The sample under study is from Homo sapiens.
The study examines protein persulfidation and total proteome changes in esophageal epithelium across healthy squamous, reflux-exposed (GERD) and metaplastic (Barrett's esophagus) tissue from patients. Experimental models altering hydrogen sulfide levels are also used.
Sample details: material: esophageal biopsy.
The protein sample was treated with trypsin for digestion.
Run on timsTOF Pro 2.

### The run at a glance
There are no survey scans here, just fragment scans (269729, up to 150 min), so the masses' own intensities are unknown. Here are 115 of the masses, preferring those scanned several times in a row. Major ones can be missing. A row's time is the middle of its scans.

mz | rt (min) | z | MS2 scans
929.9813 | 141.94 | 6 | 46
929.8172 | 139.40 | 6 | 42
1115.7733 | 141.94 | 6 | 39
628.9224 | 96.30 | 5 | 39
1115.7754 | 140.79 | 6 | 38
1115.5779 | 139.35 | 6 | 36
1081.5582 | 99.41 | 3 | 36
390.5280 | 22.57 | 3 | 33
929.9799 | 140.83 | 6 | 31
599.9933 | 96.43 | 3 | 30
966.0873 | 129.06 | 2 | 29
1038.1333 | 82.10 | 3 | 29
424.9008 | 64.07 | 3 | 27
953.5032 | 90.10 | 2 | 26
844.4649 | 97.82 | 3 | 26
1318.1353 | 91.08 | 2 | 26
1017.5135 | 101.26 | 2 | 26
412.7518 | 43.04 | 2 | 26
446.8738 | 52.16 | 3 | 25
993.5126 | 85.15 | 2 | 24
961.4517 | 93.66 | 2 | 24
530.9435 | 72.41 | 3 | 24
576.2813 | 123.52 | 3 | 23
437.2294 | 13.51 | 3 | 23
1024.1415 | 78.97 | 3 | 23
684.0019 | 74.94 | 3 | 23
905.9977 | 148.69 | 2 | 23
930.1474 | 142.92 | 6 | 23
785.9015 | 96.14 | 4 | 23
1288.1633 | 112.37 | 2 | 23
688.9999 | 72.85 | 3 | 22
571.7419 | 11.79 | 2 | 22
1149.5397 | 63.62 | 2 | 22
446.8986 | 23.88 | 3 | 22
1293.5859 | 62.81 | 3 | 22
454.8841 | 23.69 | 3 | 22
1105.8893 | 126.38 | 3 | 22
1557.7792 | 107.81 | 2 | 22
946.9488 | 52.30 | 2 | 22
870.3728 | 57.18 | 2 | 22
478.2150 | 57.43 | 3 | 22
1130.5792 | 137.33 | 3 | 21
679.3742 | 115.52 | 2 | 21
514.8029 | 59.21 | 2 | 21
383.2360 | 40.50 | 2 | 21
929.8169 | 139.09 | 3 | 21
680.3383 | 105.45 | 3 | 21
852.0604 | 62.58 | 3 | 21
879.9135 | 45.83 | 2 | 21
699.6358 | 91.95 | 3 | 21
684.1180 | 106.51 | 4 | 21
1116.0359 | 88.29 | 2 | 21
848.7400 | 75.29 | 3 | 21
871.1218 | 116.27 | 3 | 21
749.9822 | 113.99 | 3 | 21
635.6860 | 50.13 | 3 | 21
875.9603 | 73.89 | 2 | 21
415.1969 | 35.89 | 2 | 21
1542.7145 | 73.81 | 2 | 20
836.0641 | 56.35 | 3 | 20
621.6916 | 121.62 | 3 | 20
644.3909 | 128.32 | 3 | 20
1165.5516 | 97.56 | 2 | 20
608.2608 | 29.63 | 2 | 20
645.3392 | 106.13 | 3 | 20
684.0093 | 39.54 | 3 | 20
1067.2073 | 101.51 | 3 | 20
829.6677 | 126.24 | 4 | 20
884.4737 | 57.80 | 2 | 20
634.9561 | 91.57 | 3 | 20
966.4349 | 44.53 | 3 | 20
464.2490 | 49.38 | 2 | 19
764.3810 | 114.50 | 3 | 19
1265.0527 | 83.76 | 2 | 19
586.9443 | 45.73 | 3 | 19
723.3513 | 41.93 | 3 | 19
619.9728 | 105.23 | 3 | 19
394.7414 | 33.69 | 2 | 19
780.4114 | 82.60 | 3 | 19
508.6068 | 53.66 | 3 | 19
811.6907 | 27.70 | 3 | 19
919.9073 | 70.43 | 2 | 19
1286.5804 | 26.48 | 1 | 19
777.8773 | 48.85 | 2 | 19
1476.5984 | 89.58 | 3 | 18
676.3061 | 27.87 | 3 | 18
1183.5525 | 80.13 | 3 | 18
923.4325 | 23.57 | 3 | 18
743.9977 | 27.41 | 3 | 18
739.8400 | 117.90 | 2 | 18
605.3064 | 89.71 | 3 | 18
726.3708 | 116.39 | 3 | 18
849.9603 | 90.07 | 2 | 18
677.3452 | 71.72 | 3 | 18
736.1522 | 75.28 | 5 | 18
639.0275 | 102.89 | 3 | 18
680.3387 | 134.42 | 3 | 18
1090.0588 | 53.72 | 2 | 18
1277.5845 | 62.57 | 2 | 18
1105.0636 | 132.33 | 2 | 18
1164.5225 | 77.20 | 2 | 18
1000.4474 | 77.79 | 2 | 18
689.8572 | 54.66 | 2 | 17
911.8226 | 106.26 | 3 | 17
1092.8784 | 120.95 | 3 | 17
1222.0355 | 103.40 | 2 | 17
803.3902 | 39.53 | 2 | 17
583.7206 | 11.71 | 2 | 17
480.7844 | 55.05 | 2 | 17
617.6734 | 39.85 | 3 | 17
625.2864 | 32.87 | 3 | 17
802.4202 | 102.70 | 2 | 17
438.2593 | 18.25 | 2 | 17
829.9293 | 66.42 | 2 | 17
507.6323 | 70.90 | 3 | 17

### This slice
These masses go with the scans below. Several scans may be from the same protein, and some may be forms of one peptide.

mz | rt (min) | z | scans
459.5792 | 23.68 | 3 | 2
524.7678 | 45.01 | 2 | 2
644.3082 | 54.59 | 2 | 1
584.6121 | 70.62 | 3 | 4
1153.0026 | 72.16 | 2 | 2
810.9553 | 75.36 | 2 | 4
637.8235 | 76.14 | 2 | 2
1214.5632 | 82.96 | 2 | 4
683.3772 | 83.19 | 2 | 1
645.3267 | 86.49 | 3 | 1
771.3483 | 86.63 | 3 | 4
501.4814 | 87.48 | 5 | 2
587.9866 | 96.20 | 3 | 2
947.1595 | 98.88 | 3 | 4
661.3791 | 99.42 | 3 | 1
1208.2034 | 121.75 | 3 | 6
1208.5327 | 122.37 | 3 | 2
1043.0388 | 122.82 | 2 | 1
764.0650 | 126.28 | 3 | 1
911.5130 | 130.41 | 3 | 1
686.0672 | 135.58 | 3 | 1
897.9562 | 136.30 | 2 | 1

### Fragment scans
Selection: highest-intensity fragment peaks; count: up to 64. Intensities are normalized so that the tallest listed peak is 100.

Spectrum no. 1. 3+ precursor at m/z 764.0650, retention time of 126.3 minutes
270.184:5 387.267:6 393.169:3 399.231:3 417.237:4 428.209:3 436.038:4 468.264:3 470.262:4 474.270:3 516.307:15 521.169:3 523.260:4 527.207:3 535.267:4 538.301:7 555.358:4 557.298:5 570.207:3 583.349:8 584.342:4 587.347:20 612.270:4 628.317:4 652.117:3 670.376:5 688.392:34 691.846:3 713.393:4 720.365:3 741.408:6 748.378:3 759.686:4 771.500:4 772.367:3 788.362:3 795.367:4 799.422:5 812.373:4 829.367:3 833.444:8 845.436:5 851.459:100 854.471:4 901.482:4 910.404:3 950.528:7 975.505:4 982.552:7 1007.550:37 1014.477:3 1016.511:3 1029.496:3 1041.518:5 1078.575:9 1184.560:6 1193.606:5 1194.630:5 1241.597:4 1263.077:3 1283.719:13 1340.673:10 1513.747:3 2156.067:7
Putative IDs:
1) GVLELASAQLDDAGVYTAEVIR (confidence 0.98)
Protein: V-set and immunoglobulin domain-containing protein 10-like (VSIG10L, Q86VR7)
Ion assignments:
270.184: b3
387.267: y3
399.231: b4
417.237: y7-H2O^2+
428.209: internal-AQLD
516.307: y4
583.349: b6
587.347: y5
670.376: b7
688.392: y6
741.408: b8
833.444: y7-H2O
845.436: y16-H2O^2+
851.459: y7
950.528: y8
982.552: b10
1007.550: y9
1078.575: y10
1193.606: y11
1340.673: b14

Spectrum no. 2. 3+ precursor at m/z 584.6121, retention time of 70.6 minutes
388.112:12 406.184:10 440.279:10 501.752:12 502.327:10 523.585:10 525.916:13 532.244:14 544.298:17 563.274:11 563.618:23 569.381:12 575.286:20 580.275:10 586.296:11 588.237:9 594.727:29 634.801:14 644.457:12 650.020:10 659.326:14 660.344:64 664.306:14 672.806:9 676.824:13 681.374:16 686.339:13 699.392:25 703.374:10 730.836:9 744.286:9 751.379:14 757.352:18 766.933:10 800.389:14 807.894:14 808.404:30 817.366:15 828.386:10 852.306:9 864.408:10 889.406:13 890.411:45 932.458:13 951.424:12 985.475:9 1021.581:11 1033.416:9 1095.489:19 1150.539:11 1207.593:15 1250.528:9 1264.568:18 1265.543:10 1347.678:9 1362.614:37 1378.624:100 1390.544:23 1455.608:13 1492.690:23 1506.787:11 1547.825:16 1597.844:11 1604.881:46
Putative IDs:
1) M[Oxidation]LLNDFLNDQNRDK (confidence 0.90)
Protein: Hydroxymethylglutaryl-CoA synthase, cytoplasmic (HMGCS1, Q01581)
Ion assignments:
501.752: y8^2+
575.286: y9^2+
660.344: y5
757.352: y6-H2O
889.406: y7
985.475: y8-NH3
1264.568: y10
1378.624: y11

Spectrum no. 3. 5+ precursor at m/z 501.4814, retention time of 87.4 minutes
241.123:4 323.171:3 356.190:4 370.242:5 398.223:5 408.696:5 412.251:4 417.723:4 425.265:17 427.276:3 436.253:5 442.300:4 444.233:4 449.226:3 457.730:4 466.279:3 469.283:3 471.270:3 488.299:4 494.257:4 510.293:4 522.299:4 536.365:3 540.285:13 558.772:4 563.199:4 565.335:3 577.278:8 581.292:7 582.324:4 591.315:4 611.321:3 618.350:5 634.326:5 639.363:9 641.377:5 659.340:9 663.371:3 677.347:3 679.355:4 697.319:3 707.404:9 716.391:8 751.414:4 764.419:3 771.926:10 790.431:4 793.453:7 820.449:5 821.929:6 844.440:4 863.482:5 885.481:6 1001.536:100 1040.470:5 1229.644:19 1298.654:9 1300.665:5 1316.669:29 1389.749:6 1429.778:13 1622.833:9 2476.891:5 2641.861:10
Putative IDs:
1) VLAAGGLGPGAPLISLDPAHRDHLR (confidence 0.98)
Protein: V-set and immunoglobulin domain-containing protein 10-like (VSIG10L, Q86VR7)
Ion assignments:
323.171: internal-PGAP
412.251: b5
425.265: y3
436.253: internal-PGAPL
444.233: y7-NH3^2+
469.283: b6
540.285: y4
577.278: internal-PAHRD
679.355: y5-NH3
764.419: y23^3+
771.926: y13^2+
793.453: b10
820.449: y14^2+
1001.536: y8
1229.644: y10
1298.654: y11-H2O
1316.669: y11
1429.778: y12

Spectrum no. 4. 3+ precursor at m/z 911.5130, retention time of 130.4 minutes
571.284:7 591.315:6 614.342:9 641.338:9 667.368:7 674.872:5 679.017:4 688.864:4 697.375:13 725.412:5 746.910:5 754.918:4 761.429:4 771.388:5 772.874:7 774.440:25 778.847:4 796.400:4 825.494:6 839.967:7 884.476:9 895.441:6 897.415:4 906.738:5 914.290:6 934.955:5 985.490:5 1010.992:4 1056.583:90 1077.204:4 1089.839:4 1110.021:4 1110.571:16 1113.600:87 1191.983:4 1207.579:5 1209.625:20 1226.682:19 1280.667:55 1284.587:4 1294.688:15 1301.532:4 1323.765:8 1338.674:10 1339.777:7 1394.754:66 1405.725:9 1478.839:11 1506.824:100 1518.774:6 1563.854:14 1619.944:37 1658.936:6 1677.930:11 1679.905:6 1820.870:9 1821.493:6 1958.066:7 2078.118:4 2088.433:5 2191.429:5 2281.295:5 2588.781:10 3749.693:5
Putative IDs:
1) ATGNARPTGGVGAVALLIGPNAPLIFER (confidence 0.90)
Protein: Hydroxymethylglutaryl-CoA synthase, cytoplasmic (HMGCS1, Q01581)
Ion assignments:
571.284: b6
688.864: b16-NH3^2+
697.375: b16^2+
774.440: y6
1056.583: y9
1110.571: b13
1113.600: y10
1209.625: b14
1226.682: y11
1280.667: b15
1339.777: y12
1478.839: a17
1506.824: b17
1619.944: b18
1658.936: b19-H2O

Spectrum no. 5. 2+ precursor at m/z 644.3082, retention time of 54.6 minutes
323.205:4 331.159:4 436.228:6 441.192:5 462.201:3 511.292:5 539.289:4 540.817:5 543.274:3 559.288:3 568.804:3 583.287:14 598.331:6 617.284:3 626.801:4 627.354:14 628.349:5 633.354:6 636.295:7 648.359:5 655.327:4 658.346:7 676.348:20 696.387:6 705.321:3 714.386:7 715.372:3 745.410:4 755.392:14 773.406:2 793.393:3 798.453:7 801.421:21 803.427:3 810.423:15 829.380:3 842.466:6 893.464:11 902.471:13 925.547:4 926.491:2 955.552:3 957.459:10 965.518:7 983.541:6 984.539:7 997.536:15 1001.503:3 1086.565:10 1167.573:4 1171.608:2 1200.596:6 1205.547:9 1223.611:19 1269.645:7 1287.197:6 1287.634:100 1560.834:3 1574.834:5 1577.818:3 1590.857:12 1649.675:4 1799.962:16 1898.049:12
Putative IDs:
1) SDKM[Oxidation]NIFGGFR (confidence 0.90)
Protein: Mitochondrial adenyl nucleotide antiporter SLC25A24 (SLC25A24, Q6NUK1)
Ion assignments:
331.159: b3
436.228: y4
543.274: y9^2+
696.387: y6
705.321: b6
793.393: y7-NH3
810.423: y7
893.464: y8-CH4SO
957.459: y8
1200.596: y10

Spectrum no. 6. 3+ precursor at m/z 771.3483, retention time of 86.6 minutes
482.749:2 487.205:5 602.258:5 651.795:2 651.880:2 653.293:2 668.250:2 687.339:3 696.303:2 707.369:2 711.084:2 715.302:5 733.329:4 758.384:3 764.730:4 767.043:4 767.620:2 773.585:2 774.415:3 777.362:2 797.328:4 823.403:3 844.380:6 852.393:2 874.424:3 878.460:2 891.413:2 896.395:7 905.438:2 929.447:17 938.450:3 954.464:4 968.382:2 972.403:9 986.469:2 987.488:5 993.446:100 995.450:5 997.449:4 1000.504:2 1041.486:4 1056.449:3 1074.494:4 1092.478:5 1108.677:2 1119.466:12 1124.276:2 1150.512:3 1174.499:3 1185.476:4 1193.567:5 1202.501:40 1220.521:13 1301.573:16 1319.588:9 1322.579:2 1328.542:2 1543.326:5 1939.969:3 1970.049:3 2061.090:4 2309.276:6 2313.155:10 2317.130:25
Putative IDs:
1) DSFHLDEQFTVPVEM[Oxidation]M[Oxidation]QAR (confidence 0.90)
Protein: Alpha-2-antiplasmin (SERPINF2, P08697)
Ion assignments:
715.302: b6
733.329: y6-CH4SO
797.328: y6
896.395: y7
929.447: y8-CH4SO
972.403: b8
993.446: y8
1074.494: y9-H2O
1119.466: b9
1193.567: y10
1202.501: b10-H2O
1220.521: b10
1301.573: b11-H2O
1319.588: b11

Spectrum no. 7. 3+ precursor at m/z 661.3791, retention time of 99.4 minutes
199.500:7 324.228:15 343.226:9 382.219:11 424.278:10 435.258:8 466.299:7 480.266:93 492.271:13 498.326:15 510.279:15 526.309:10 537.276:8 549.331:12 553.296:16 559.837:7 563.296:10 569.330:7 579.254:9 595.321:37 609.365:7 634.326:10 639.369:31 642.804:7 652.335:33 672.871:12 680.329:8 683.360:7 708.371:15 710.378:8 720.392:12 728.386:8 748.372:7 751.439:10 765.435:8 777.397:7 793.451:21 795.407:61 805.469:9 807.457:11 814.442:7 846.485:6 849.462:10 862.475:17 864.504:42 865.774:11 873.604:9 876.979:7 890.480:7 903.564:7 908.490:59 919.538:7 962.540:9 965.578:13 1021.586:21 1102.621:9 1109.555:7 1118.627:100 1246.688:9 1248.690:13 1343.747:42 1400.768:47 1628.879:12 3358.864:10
Putative IDs:
1) VLAAGGLGPGAPLISLDPAHR (confidence 0.99)
Protein: V-set and immunoglobulin domain-containing protein 10-like (VSIG10L, Q86VR7)
Ion assignments:
324.228: internal-PLI
480.266: y4
639.369: internal-PLISLD
708.371: y6
777.397: y7-H2O
793.451: b10
795.407: y7
814.442: y17^2+
846.485: b11-H2O
864.504: b11
876.979: y19-NH3^2+
890.480: y8-H2O
908.490: y8
1021.586: y9
1118.627: y10
1246.688: y12
1343.747: y13
1400.768: y14

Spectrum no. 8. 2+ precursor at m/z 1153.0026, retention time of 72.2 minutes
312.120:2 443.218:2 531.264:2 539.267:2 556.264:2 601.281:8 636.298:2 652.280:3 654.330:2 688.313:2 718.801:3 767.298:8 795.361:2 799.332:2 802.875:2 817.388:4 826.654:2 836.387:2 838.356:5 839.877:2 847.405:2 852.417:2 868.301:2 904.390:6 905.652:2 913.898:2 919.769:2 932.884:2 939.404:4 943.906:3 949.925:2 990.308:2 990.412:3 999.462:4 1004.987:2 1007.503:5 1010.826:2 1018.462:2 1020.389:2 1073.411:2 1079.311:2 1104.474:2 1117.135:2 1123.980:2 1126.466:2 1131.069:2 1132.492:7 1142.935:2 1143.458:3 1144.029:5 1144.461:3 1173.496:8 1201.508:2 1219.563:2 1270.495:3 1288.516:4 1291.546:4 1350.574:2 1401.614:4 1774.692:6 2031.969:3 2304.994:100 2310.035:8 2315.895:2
Putative IDs:
1) SALEAESESLDSFTADSDSTSR (confidence 0.90)
Protein: Synaptotagmin-like protein 4 (SYTL4, Q96C24)
Ion assignments:
601.281: b6
652.280: y6
688.313: b7
799.332: b8-H2O
838.356: y8
904.390: b9
939.404: y9
943.906: y18-H2O^2+
999.462: b10-H2O
1132.492: b11
1173.496: y11
1201.508: b12-H2O
1270.495: y12-H2O
1288.516: y12
1401.614: y13
2304.994: parent

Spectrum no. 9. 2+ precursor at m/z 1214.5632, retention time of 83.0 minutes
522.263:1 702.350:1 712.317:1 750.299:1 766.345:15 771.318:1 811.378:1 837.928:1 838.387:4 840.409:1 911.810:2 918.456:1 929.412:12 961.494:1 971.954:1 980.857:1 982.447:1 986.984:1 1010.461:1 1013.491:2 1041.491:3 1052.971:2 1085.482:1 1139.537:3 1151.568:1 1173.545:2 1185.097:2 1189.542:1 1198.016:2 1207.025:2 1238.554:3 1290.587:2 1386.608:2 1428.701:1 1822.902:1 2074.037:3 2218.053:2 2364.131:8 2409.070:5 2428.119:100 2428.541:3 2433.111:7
Putative IDs:
1) FISGSM[Oxidation]AGATAQTFIYPM[Dioxidation]EVMK (confidence 0.15)
2) FISGSM[Oxidation]AGATAQTFIYPMEVM[Dioxidation]K (confidence 0.15)
The doubt is over which residue is modified.
Protein: Mitochondrial adenyl nucleotide antiporter SLC25A24 (SLC25A24, Q6NUK1), if the peptide is right
Ion assignments (top candidate):
766.345: y6
838.387: b9
929.412: y7
1010.461: b11
1189.542: y9
1290.587: y10
2428.119: parent

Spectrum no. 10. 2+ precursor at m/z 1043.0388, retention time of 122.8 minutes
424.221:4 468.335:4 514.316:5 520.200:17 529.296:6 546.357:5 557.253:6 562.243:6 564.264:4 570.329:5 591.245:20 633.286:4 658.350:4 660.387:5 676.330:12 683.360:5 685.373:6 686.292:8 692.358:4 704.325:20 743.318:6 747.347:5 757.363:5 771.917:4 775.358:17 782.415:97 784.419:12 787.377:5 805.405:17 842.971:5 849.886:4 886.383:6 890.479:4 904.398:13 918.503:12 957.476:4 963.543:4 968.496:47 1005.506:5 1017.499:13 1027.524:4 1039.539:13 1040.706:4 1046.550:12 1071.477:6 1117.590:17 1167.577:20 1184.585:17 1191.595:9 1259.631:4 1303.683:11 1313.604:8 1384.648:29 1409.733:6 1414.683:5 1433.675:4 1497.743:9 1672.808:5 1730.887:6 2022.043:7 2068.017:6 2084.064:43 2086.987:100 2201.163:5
Putative IDs:
1) GALISSFEIQAWPDGPALGR (confidence 0.90)
Protein: V-set and immunoglobulin domain-containing protein 10-like (VSIG10L, Q86VR7)
Ion assignments:
529.296: b6
570.329: y6
658.350: b7-H2O
685.373: y7
782.415: y8
805.405: b8
918.503: b9
968.496: y9
1005.506: y19-H2O^2+
1039.539: y10
1046.550: b10
1117.590: b11
1167.577: y11
1303.683: b12
1409.733: y13
1497.743: b14-H2O

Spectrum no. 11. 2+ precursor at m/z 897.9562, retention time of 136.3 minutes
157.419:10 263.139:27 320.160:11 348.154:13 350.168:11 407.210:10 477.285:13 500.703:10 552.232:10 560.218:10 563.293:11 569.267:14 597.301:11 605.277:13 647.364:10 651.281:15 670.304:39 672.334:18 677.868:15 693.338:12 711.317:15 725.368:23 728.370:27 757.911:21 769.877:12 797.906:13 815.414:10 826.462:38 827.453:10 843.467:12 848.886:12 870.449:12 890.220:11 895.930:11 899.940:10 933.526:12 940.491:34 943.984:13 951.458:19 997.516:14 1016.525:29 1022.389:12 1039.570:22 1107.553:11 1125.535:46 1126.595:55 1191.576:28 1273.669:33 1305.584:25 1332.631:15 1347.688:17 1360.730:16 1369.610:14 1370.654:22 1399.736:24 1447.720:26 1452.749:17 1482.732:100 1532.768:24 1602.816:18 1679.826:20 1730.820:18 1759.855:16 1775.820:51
Putative IDs:
1) M[Oxidation]SLSSFSVNRPFLFF (confidence 0.90)
Protein: Alpha-2-antiplasmin (SERPINF2, P08697)
Ion assignments:
320.160: a3
348.154: b3
651.281: b6-H2O
672.334: y11-NH3^2+
815.414: b14^2+
826.462: y6
940.491: y7
1039.570: y8
1125.535: b10
1126.595: y9
1273.669: y10
1360.730: y11
1447.720: y12
1482.732: b13

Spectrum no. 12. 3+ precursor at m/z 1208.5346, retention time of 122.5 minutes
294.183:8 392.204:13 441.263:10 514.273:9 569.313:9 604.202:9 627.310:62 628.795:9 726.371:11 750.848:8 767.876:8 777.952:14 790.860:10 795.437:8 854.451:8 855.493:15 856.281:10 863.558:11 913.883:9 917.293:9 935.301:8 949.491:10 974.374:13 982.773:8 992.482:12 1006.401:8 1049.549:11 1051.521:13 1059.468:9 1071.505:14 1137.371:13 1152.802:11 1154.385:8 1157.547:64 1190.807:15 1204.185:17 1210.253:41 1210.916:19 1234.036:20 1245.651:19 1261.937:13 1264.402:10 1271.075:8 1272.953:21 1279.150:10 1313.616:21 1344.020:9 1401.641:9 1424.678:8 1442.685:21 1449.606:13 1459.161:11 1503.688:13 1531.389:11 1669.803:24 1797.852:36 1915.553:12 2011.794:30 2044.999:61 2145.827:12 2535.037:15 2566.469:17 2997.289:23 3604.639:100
Putative IDs:
1) TDADSESDNSDNNTIFVQGLGEGVSTDQVGEFFK via the M+1 peak (confidence 0.30)
2) TDADSESDNSDNN[Deamidated]TIFVQGLGEGVSTDQVGEFFK (confidence 0.30)
3) TDADSESDNSDN[Deamidated]NTIFVQGLGEGVSTDQVGEFFK (confidence 0.20)
4) TDADSESDN[Deamidated]SDNNTIFVQGLGEGVSTDQVGEFFK (confidence 0.05)
Protein: TATA-binding protein-associated factor 2N (TAF15, Q92804)
Ion assignments (top candidate):
294.183: y2
627.310: y5
628.795: y11^2+
726.371: y6
854.451: y7
917.293: b9-H2O
935.301: b9
1137.371: b11
1157.547: y10
1313.616: y12
1401.641: y26^2+
1424.678: y13-H2O
1442.685: y13
1459.161: y27^2+
1669.803: y16
1797.852: y17
2535.037: b25-H2O

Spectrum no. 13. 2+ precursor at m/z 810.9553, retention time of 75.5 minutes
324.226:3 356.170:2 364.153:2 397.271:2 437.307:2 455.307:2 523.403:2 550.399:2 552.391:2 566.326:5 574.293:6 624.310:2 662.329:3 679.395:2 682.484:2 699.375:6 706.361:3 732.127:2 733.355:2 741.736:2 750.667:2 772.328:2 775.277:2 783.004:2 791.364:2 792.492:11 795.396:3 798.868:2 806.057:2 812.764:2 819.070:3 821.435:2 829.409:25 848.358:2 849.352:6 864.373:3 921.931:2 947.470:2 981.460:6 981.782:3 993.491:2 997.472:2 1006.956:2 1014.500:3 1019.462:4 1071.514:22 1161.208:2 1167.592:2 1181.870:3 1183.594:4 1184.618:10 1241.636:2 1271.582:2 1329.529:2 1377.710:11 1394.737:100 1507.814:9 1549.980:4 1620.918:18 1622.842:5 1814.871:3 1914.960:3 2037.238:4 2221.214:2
Putative IDs:
1) ILPILGGQPGTPSQSR (confidence 0.99)
Protein: V-set and immunoglobulin domain-containing protein 10-like (VSIG10L, Q86VR7)
Ion assignments:
324.226: b3
437.307: b4
550.399: b5
566.326: internal-PILGGQ
574.293: y5
792.492: b8
829.409: y8
997.472: y10-NH3
1014.500: y10
1071.514: y11
1167.592: y12-NH3
1184.618: y12
1377.710: y14-NH3
1394.737: y14
1507.814: y15

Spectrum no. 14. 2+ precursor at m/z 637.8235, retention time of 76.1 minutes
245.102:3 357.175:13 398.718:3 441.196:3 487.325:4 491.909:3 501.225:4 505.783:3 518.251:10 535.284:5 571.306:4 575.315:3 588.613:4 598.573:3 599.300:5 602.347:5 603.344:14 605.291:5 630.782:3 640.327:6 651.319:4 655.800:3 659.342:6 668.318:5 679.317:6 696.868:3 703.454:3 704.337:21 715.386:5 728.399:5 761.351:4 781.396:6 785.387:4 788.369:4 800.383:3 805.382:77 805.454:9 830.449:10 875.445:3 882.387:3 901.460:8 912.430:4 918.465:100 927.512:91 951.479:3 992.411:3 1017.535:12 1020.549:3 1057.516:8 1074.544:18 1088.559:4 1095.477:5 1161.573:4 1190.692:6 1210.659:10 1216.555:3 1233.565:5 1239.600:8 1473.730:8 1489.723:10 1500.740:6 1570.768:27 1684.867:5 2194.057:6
Putative IDs:
1) DAAVLTWDVER (confidence 0.99)
Protein: V-set and immunoglobulin domain-containing protein 10-like (VSIG10L, Q86VR7)
Ion assignments:
357.175: b4
501.225: y4-NH3
518.251: y4
571.306: b6
704.337: y5
805.382: y6
918.465: y7
1017.535: y8
1088.559: y9

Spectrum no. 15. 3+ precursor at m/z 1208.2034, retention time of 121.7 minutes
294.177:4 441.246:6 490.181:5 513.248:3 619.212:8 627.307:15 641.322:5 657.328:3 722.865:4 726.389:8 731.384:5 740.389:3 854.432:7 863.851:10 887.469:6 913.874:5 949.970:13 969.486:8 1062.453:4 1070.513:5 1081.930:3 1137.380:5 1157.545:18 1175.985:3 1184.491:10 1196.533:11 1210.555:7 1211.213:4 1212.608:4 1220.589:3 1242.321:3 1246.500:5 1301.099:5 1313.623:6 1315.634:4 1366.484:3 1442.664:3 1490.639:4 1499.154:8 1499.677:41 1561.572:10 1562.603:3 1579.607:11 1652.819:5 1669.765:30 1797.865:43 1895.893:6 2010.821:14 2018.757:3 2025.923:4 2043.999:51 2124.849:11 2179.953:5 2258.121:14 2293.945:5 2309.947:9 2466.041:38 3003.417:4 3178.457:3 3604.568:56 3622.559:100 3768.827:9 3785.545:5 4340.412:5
Putative IDs:
1) TDADSESDNSDNNTIFVQGLGEGVSTDQVGEFFK (confidence 0.99)
Protein: TATA-binding protein-associated factor 2N (TAF15, Q92804)
Ion assignments:
294.177: y2
441.246: y3
490.181: b5
619.212: b6
627.307: y5
657.328: y12^2+
726.389: y6
854.432: y7
969.486: y8
1070.513: y9
1137.380: b11
1157.545: y10
1313.623: y12
1442.664: y13
1499.677: y14
1561.572: b15-H2O
1562.603: b15-NH3
1579.607: b15
1797.865: y17
2010.821: b19
2043.999: y19
2258.121: y21
2309.947: b22
2466.041: b24
3622.559: parent

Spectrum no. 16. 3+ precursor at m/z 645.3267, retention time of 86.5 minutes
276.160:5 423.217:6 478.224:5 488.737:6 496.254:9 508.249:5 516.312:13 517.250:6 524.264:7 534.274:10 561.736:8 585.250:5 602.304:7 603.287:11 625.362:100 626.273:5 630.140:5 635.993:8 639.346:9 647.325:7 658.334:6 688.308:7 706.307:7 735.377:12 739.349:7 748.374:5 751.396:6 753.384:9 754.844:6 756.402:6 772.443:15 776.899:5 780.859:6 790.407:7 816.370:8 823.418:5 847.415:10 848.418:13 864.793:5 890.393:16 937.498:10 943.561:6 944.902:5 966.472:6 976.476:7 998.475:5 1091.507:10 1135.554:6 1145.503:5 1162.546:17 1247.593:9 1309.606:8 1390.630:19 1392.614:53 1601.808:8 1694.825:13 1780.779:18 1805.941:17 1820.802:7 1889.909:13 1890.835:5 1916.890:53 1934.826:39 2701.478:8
Putative IDs:
1) KPLDIDYMGEEQLRAR (confidence 0.90)
Protein: Troponin T, slow skeletal muscle (TNNT1, P13805)
Ion assignments:
423.217: b7^2+
488.737: b8^2+
508.249: b9-H2O^2+
517.250: b9^2+
772.443: y6
976.476: b8
1145.503: b10-NH3
1162.546: b10

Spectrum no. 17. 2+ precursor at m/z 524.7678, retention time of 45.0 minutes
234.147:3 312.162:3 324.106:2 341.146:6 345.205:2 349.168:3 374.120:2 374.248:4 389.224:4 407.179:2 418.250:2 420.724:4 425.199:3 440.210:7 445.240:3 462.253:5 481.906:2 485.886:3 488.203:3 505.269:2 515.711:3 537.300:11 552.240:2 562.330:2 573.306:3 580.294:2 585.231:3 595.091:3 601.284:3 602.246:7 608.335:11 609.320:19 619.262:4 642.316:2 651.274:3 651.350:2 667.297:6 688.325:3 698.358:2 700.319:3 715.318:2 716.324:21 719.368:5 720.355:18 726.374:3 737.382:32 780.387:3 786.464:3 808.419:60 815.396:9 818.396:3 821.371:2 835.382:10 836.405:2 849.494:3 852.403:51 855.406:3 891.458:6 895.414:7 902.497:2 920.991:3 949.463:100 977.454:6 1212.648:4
Putative IDs:
1) VPDQFLDSK (confidence 0.99)
Protein: V-set and immunoglobulin domain-containing protein 10-like (VSIG10L, Q86VR7)
Ion assignments:
234.147: y2
341.146: internal-PDQ
349.168: y3
440.210: b4
462.253: y4
609.320: y5
716.324: internal-PDQFLD
719.368: y6-H2O
720.355: y6-NH3
737.382: y6
815.396: b7
835.382: y7-NH3
852.403: y7
949.463: y8

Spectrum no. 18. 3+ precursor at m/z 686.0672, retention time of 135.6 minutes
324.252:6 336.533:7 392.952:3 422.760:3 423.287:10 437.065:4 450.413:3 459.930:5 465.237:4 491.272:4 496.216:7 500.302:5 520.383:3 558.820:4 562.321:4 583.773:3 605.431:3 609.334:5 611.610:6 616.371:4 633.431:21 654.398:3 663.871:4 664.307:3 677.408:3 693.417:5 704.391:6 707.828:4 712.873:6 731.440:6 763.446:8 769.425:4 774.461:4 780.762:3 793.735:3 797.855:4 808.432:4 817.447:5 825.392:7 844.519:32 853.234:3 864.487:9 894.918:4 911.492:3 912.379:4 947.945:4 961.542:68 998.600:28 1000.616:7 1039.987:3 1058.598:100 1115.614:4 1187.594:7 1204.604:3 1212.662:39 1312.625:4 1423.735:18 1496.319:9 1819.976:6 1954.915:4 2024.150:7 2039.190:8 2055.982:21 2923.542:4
Putative IDs:
1) LPLVPIPNPGPPTSLVVW[Trp->Kynurenin]R (confidence 0.80)
Protein: V-set and immunoglobulin domain-containing protein 10-like (VSIG10L, Q86VR7), if the peptide is right
Ion assignments:
605.431: a6
633.431: b6
663.871: y12^2+
763.446: y6
817.447: y15^2+
844.519: b8
864.487: y7
961.542: y8
998.600: b10
1058.598: y9
1115.614: y10
1212.662: y11

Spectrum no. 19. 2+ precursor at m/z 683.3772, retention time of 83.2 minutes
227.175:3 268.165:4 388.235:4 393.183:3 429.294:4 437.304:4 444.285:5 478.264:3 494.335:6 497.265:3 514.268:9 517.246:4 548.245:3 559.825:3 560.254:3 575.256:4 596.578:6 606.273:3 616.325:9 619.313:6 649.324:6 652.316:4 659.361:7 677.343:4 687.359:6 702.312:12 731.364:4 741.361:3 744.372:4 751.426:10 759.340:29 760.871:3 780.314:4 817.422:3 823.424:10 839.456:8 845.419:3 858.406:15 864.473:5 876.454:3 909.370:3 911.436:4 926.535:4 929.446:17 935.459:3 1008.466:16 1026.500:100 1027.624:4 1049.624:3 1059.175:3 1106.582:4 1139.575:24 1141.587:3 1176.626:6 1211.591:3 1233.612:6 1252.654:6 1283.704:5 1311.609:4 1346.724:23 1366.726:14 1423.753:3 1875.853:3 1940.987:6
Putative IDs:
1) LLLPAVGPGHAGTY (confidence 0.99)
Protein: V-set and immunoglobulin domain-containing protein 10-like (VSIG10L, Q86VR7)
Ion assignments:
227.175: b2
268.165: internal-PAV
393.183: y4-H2O
437.304: b4
548.245: y5
702.312: y7
759.340: y8
858.406: y9
911.436: y10-H2O
929.446: y10
1026.500: y11
1139.575: y12
1252.654: y13

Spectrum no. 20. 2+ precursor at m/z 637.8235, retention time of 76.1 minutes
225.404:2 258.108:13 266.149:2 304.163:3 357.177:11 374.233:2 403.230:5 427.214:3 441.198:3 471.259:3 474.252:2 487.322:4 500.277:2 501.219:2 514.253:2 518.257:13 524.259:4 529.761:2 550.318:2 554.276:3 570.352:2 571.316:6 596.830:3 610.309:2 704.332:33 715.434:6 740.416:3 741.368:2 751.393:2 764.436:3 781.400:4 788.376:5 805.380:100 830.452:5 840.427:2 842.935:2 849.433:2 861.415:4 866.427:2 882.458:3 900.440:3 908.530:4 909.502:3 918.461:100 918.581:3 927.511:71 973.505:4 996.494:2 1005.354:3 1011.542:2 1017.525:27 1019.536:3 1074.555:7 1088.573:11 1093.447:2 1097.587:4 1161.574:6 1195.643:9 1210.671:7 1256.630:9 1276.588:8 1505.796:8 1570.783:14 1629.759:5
The same precursor as scan 14 and at about the same time. Recurring here: that scan's b4, b6, y4, y5, y6, y7, y8 and y9.
Putative IDs:
1) DAAVLTWDVER (confidence 0.99)
Protein: V-set and immunoglobulin domain-containing protein 10-like (VSIG10L, Q86VR7)
Ion assignments:
258.108: b3
304.163: y2
357.177: b4
403.230: y3
518.257: y4
571.316: b6
704.332: y5
805.380: y6
900.440: y7-H2O
918.461: y7
1017.525: y8
1088.573: y9

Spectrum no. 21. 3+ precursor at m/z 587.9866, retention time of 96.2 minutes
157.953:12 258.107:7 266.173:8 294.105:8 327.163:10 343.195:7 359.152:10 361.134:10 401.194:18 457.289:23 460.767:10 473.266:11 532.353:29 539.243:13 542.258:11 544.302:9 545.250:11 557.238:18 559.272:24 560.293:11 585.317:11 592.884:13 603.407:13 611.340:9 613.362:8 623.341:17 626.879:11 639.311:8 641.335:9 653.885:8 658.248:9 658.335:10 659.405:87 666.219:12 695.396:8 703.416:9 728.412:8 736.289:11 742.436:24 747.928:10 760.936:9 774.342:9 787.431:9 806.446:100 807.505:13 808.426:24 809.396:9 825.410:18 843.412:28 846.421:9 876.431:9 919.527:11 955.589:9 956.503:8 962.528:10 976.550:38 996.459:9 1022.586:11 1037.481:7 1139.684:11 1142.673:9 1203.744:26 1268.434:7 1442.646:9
Putative IDs:
1) STGEALVQGLM[Oxidation]GAAVTLK (confidence 0.90)
Protein: Ubiquinone biosynthesis protein COQ9, mitochondrial (COQ9, O75208)
Ion assignments:
258.107: internal-GEA
343.195: internal-AAVT
544.302: y11-NH3^2+
559.272: b6
658.335: b7
659.405: y7
787.431: y16^2+
806.446: y8
825.410: b9-H2O
843.412: b9
919.527: y9
956.503: b10
976.550: y10
1139.684: y12-CH4SO

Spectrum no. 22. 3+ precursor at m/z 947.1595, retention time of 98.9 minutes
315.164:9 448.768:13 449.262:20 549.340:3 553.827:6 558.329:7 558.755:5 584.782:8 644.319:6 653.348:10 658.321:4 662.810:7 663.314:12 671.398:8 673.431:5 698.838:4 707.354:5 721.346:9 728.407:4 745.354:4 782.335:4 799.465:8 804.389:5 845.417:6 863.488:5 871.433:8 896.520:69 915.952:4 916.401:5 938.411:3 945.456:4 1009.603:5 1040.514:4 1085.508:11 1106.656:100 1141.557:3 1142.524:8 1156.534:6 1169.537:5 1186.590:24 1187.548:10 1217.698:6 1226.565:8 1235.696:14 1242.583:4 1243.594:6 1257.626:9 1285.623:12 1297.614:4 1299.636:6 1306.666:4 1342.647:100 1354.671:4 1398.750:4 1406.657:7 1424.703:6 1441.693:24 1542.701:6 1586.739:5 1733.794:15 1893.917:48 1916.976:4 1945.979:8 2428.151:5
Putative IDs:
1) AGVSQQTHEFTVGVYEPLPQLSVQPK (confidence 0.99)
Protein: V-set and immunoglobulin domain-containing protein 10-like (VSIG10L, Q86VR7)
Ion assignments:
315.164: b4
448.768: y8^2+
549.340: internal-PLPQL
553.827: y10^2+
558.329: y5
584.782: b11-H2O^2+
662.810: b13-H2O^2+
663.314: b13-NH3^2+
671.398: y6
721.346: b14^2+
799.465: y7
896.520: y8
915.952: b17^2+
1009.603: y9
1085.508: b10
1106.656: y10
1141.557: b21^2+
1169.537: b11-NH3
1217.698: y11-H2O
1235.696: y11
1257.626: a12
1285.623: b12
1306.666: y23^2+
1342.647: b13
1398.750: y12
1424.703: b14-NH3
1441.693: b14
1586.739: b15-H2O
1733.794: b16

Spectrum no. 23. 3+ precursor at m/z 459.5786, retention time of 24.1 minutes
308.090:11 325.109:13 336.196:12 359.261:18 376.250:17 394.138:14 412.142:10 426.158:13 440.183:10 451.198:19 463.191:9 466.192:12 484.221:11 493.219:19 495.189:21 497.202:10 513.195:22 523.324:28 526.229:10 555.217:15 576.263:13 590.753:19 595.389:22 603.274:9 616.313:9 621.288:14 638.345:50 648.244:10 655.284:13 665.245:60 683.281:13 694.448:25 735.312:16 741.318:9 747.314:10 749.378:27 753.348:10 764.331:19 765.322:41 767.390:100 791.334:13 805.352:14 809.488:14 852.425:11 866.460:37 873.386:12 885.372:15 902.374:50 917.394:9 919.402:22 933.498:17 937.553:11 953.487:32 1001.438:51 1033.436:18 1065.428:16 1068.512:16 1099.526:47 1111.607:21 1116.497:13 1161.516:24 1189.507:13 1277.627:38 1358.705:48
Putative IDs:
1) QHSSQDVHVVLK (confidence 0.99)
Protein: NSFL1 cofactor p47 (NSFL1C, Q9UNZ2)
Ion assignments:
359.261: y3
440.183: b4
451.198: b8-H2O^2+
595.389: y5
616.313: y11-NH3^2+
683.281: b6
694.448: y6
764.331: b7-H2O
765.322: b7-NH3
809.488: y7
902.374: b8-NH3
919.402: b8
937.553: y8
1001.438: b9-NH3
1099.526: b10-H2O
1111.607: y10

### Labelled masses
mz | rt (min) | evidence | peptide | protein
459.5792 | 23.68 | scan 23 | QHSSQDVHVVLK | NSFL1C
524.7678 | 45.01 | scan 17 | VPDQFLDSK | VSIG10L
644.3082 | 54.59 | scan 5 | SDKM[Oxidation]NIFGGFR | SLC25A24
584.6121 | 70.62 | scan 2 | M[Oxidation]LLNDFLNDQNRDK | HMGCS1
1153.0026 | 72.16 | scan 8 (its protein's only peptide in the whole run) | SALEAESESLDSFTADSDSTSR | SYTL4 (rests on one peptide)
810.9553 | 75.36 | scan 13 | ILPILGGQPGTPSQSR | VSIG10L
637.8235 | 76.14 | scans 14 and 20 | DAAVLTWDVER | VSIG10L
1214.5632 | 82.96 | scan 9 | FISGSM[Oxidation]AGATAQTFIYPM[Dioxidation]EVMK (only a guess) | SLC25A24, if the peptide is right
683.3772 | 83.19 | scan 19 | LLLPAVGPGHAGTY | VSIG10L
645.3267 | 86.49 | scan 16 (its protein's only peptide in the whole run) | KPLDIDYMGEEQLRAR | TNNT1 (rests on one peptide)
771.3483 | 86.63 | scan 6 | DSFHLDEQFTVPVEM[Oxidation]M[Oxidation]QAR | SERPINF2
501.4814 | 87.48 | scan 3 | VLAAGGLGPGAPLISLDPAHRDHLR | VSIG10L
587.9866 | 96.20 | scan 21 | STGEALVQGLM[Oxidation]GAAVTLK | COQ9
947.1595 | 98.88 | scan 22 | AGVSQQTHEFTVGVYEPLPQLSVQPK | VSIG10L
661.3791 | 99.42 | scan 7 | VLAAGGLGPGAPLISLDPAHR | VSIG10L
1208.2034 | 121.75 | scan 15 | TDADSESDNSDNNTIFVQGLGEGVSTDQVGEFFK | TAF15
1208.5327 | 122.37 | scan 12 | TDADSESDNSDNNTIFVQGLGEGVSTDQVGEFFK via the M+1 peak (modification uncertain) | TAF15
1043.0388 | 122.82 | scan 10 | GALISSFEIQAWPDGPALGR | VSIG10L
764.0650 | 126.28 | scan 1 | GVLELASAQLDDAGVYTAEVIR | VSIG10L
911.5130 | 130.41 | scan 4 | ATGNARPTGGVGAVALLIGPNAPLIFER | HMGCS1
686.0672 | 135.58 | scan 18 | LPLVPIPNPGPPTSLVVW[Trp->Kynurenin]R (uncertain) | VSIG10L, if the peptide is right
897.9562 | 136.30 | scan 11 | M[Oxidation]SLSSFSVNRPFLFF | SERPINF2

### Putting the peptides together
- Scans 1, 3, 7, 10, 13, 14, 17, 19, 20 and 22: 9 peptides of V-set and immunoglobulin domain-containing protein 10-like (VSIG10L, Q86VR7). These scans cover residues 62-70, 232-256, 262-309, 456-469, 683-713 and 749-764 of its 867 residues. Scan 18 may belong here too.
- Scans 2 and 4: 2 peptides of Hydroxymethylglutaryl-CoA synthase, cytoplasmic (HMGCS1, Q01581). These scans cover residues 164-191 and 278-291 of its 520 residues.
- Scans 6 and 11: 2 peptides of Alpha-2-antiplasmin (SERPINF2, P08697). These scans cover residues 253-271 and 404-418 of its 491 residues.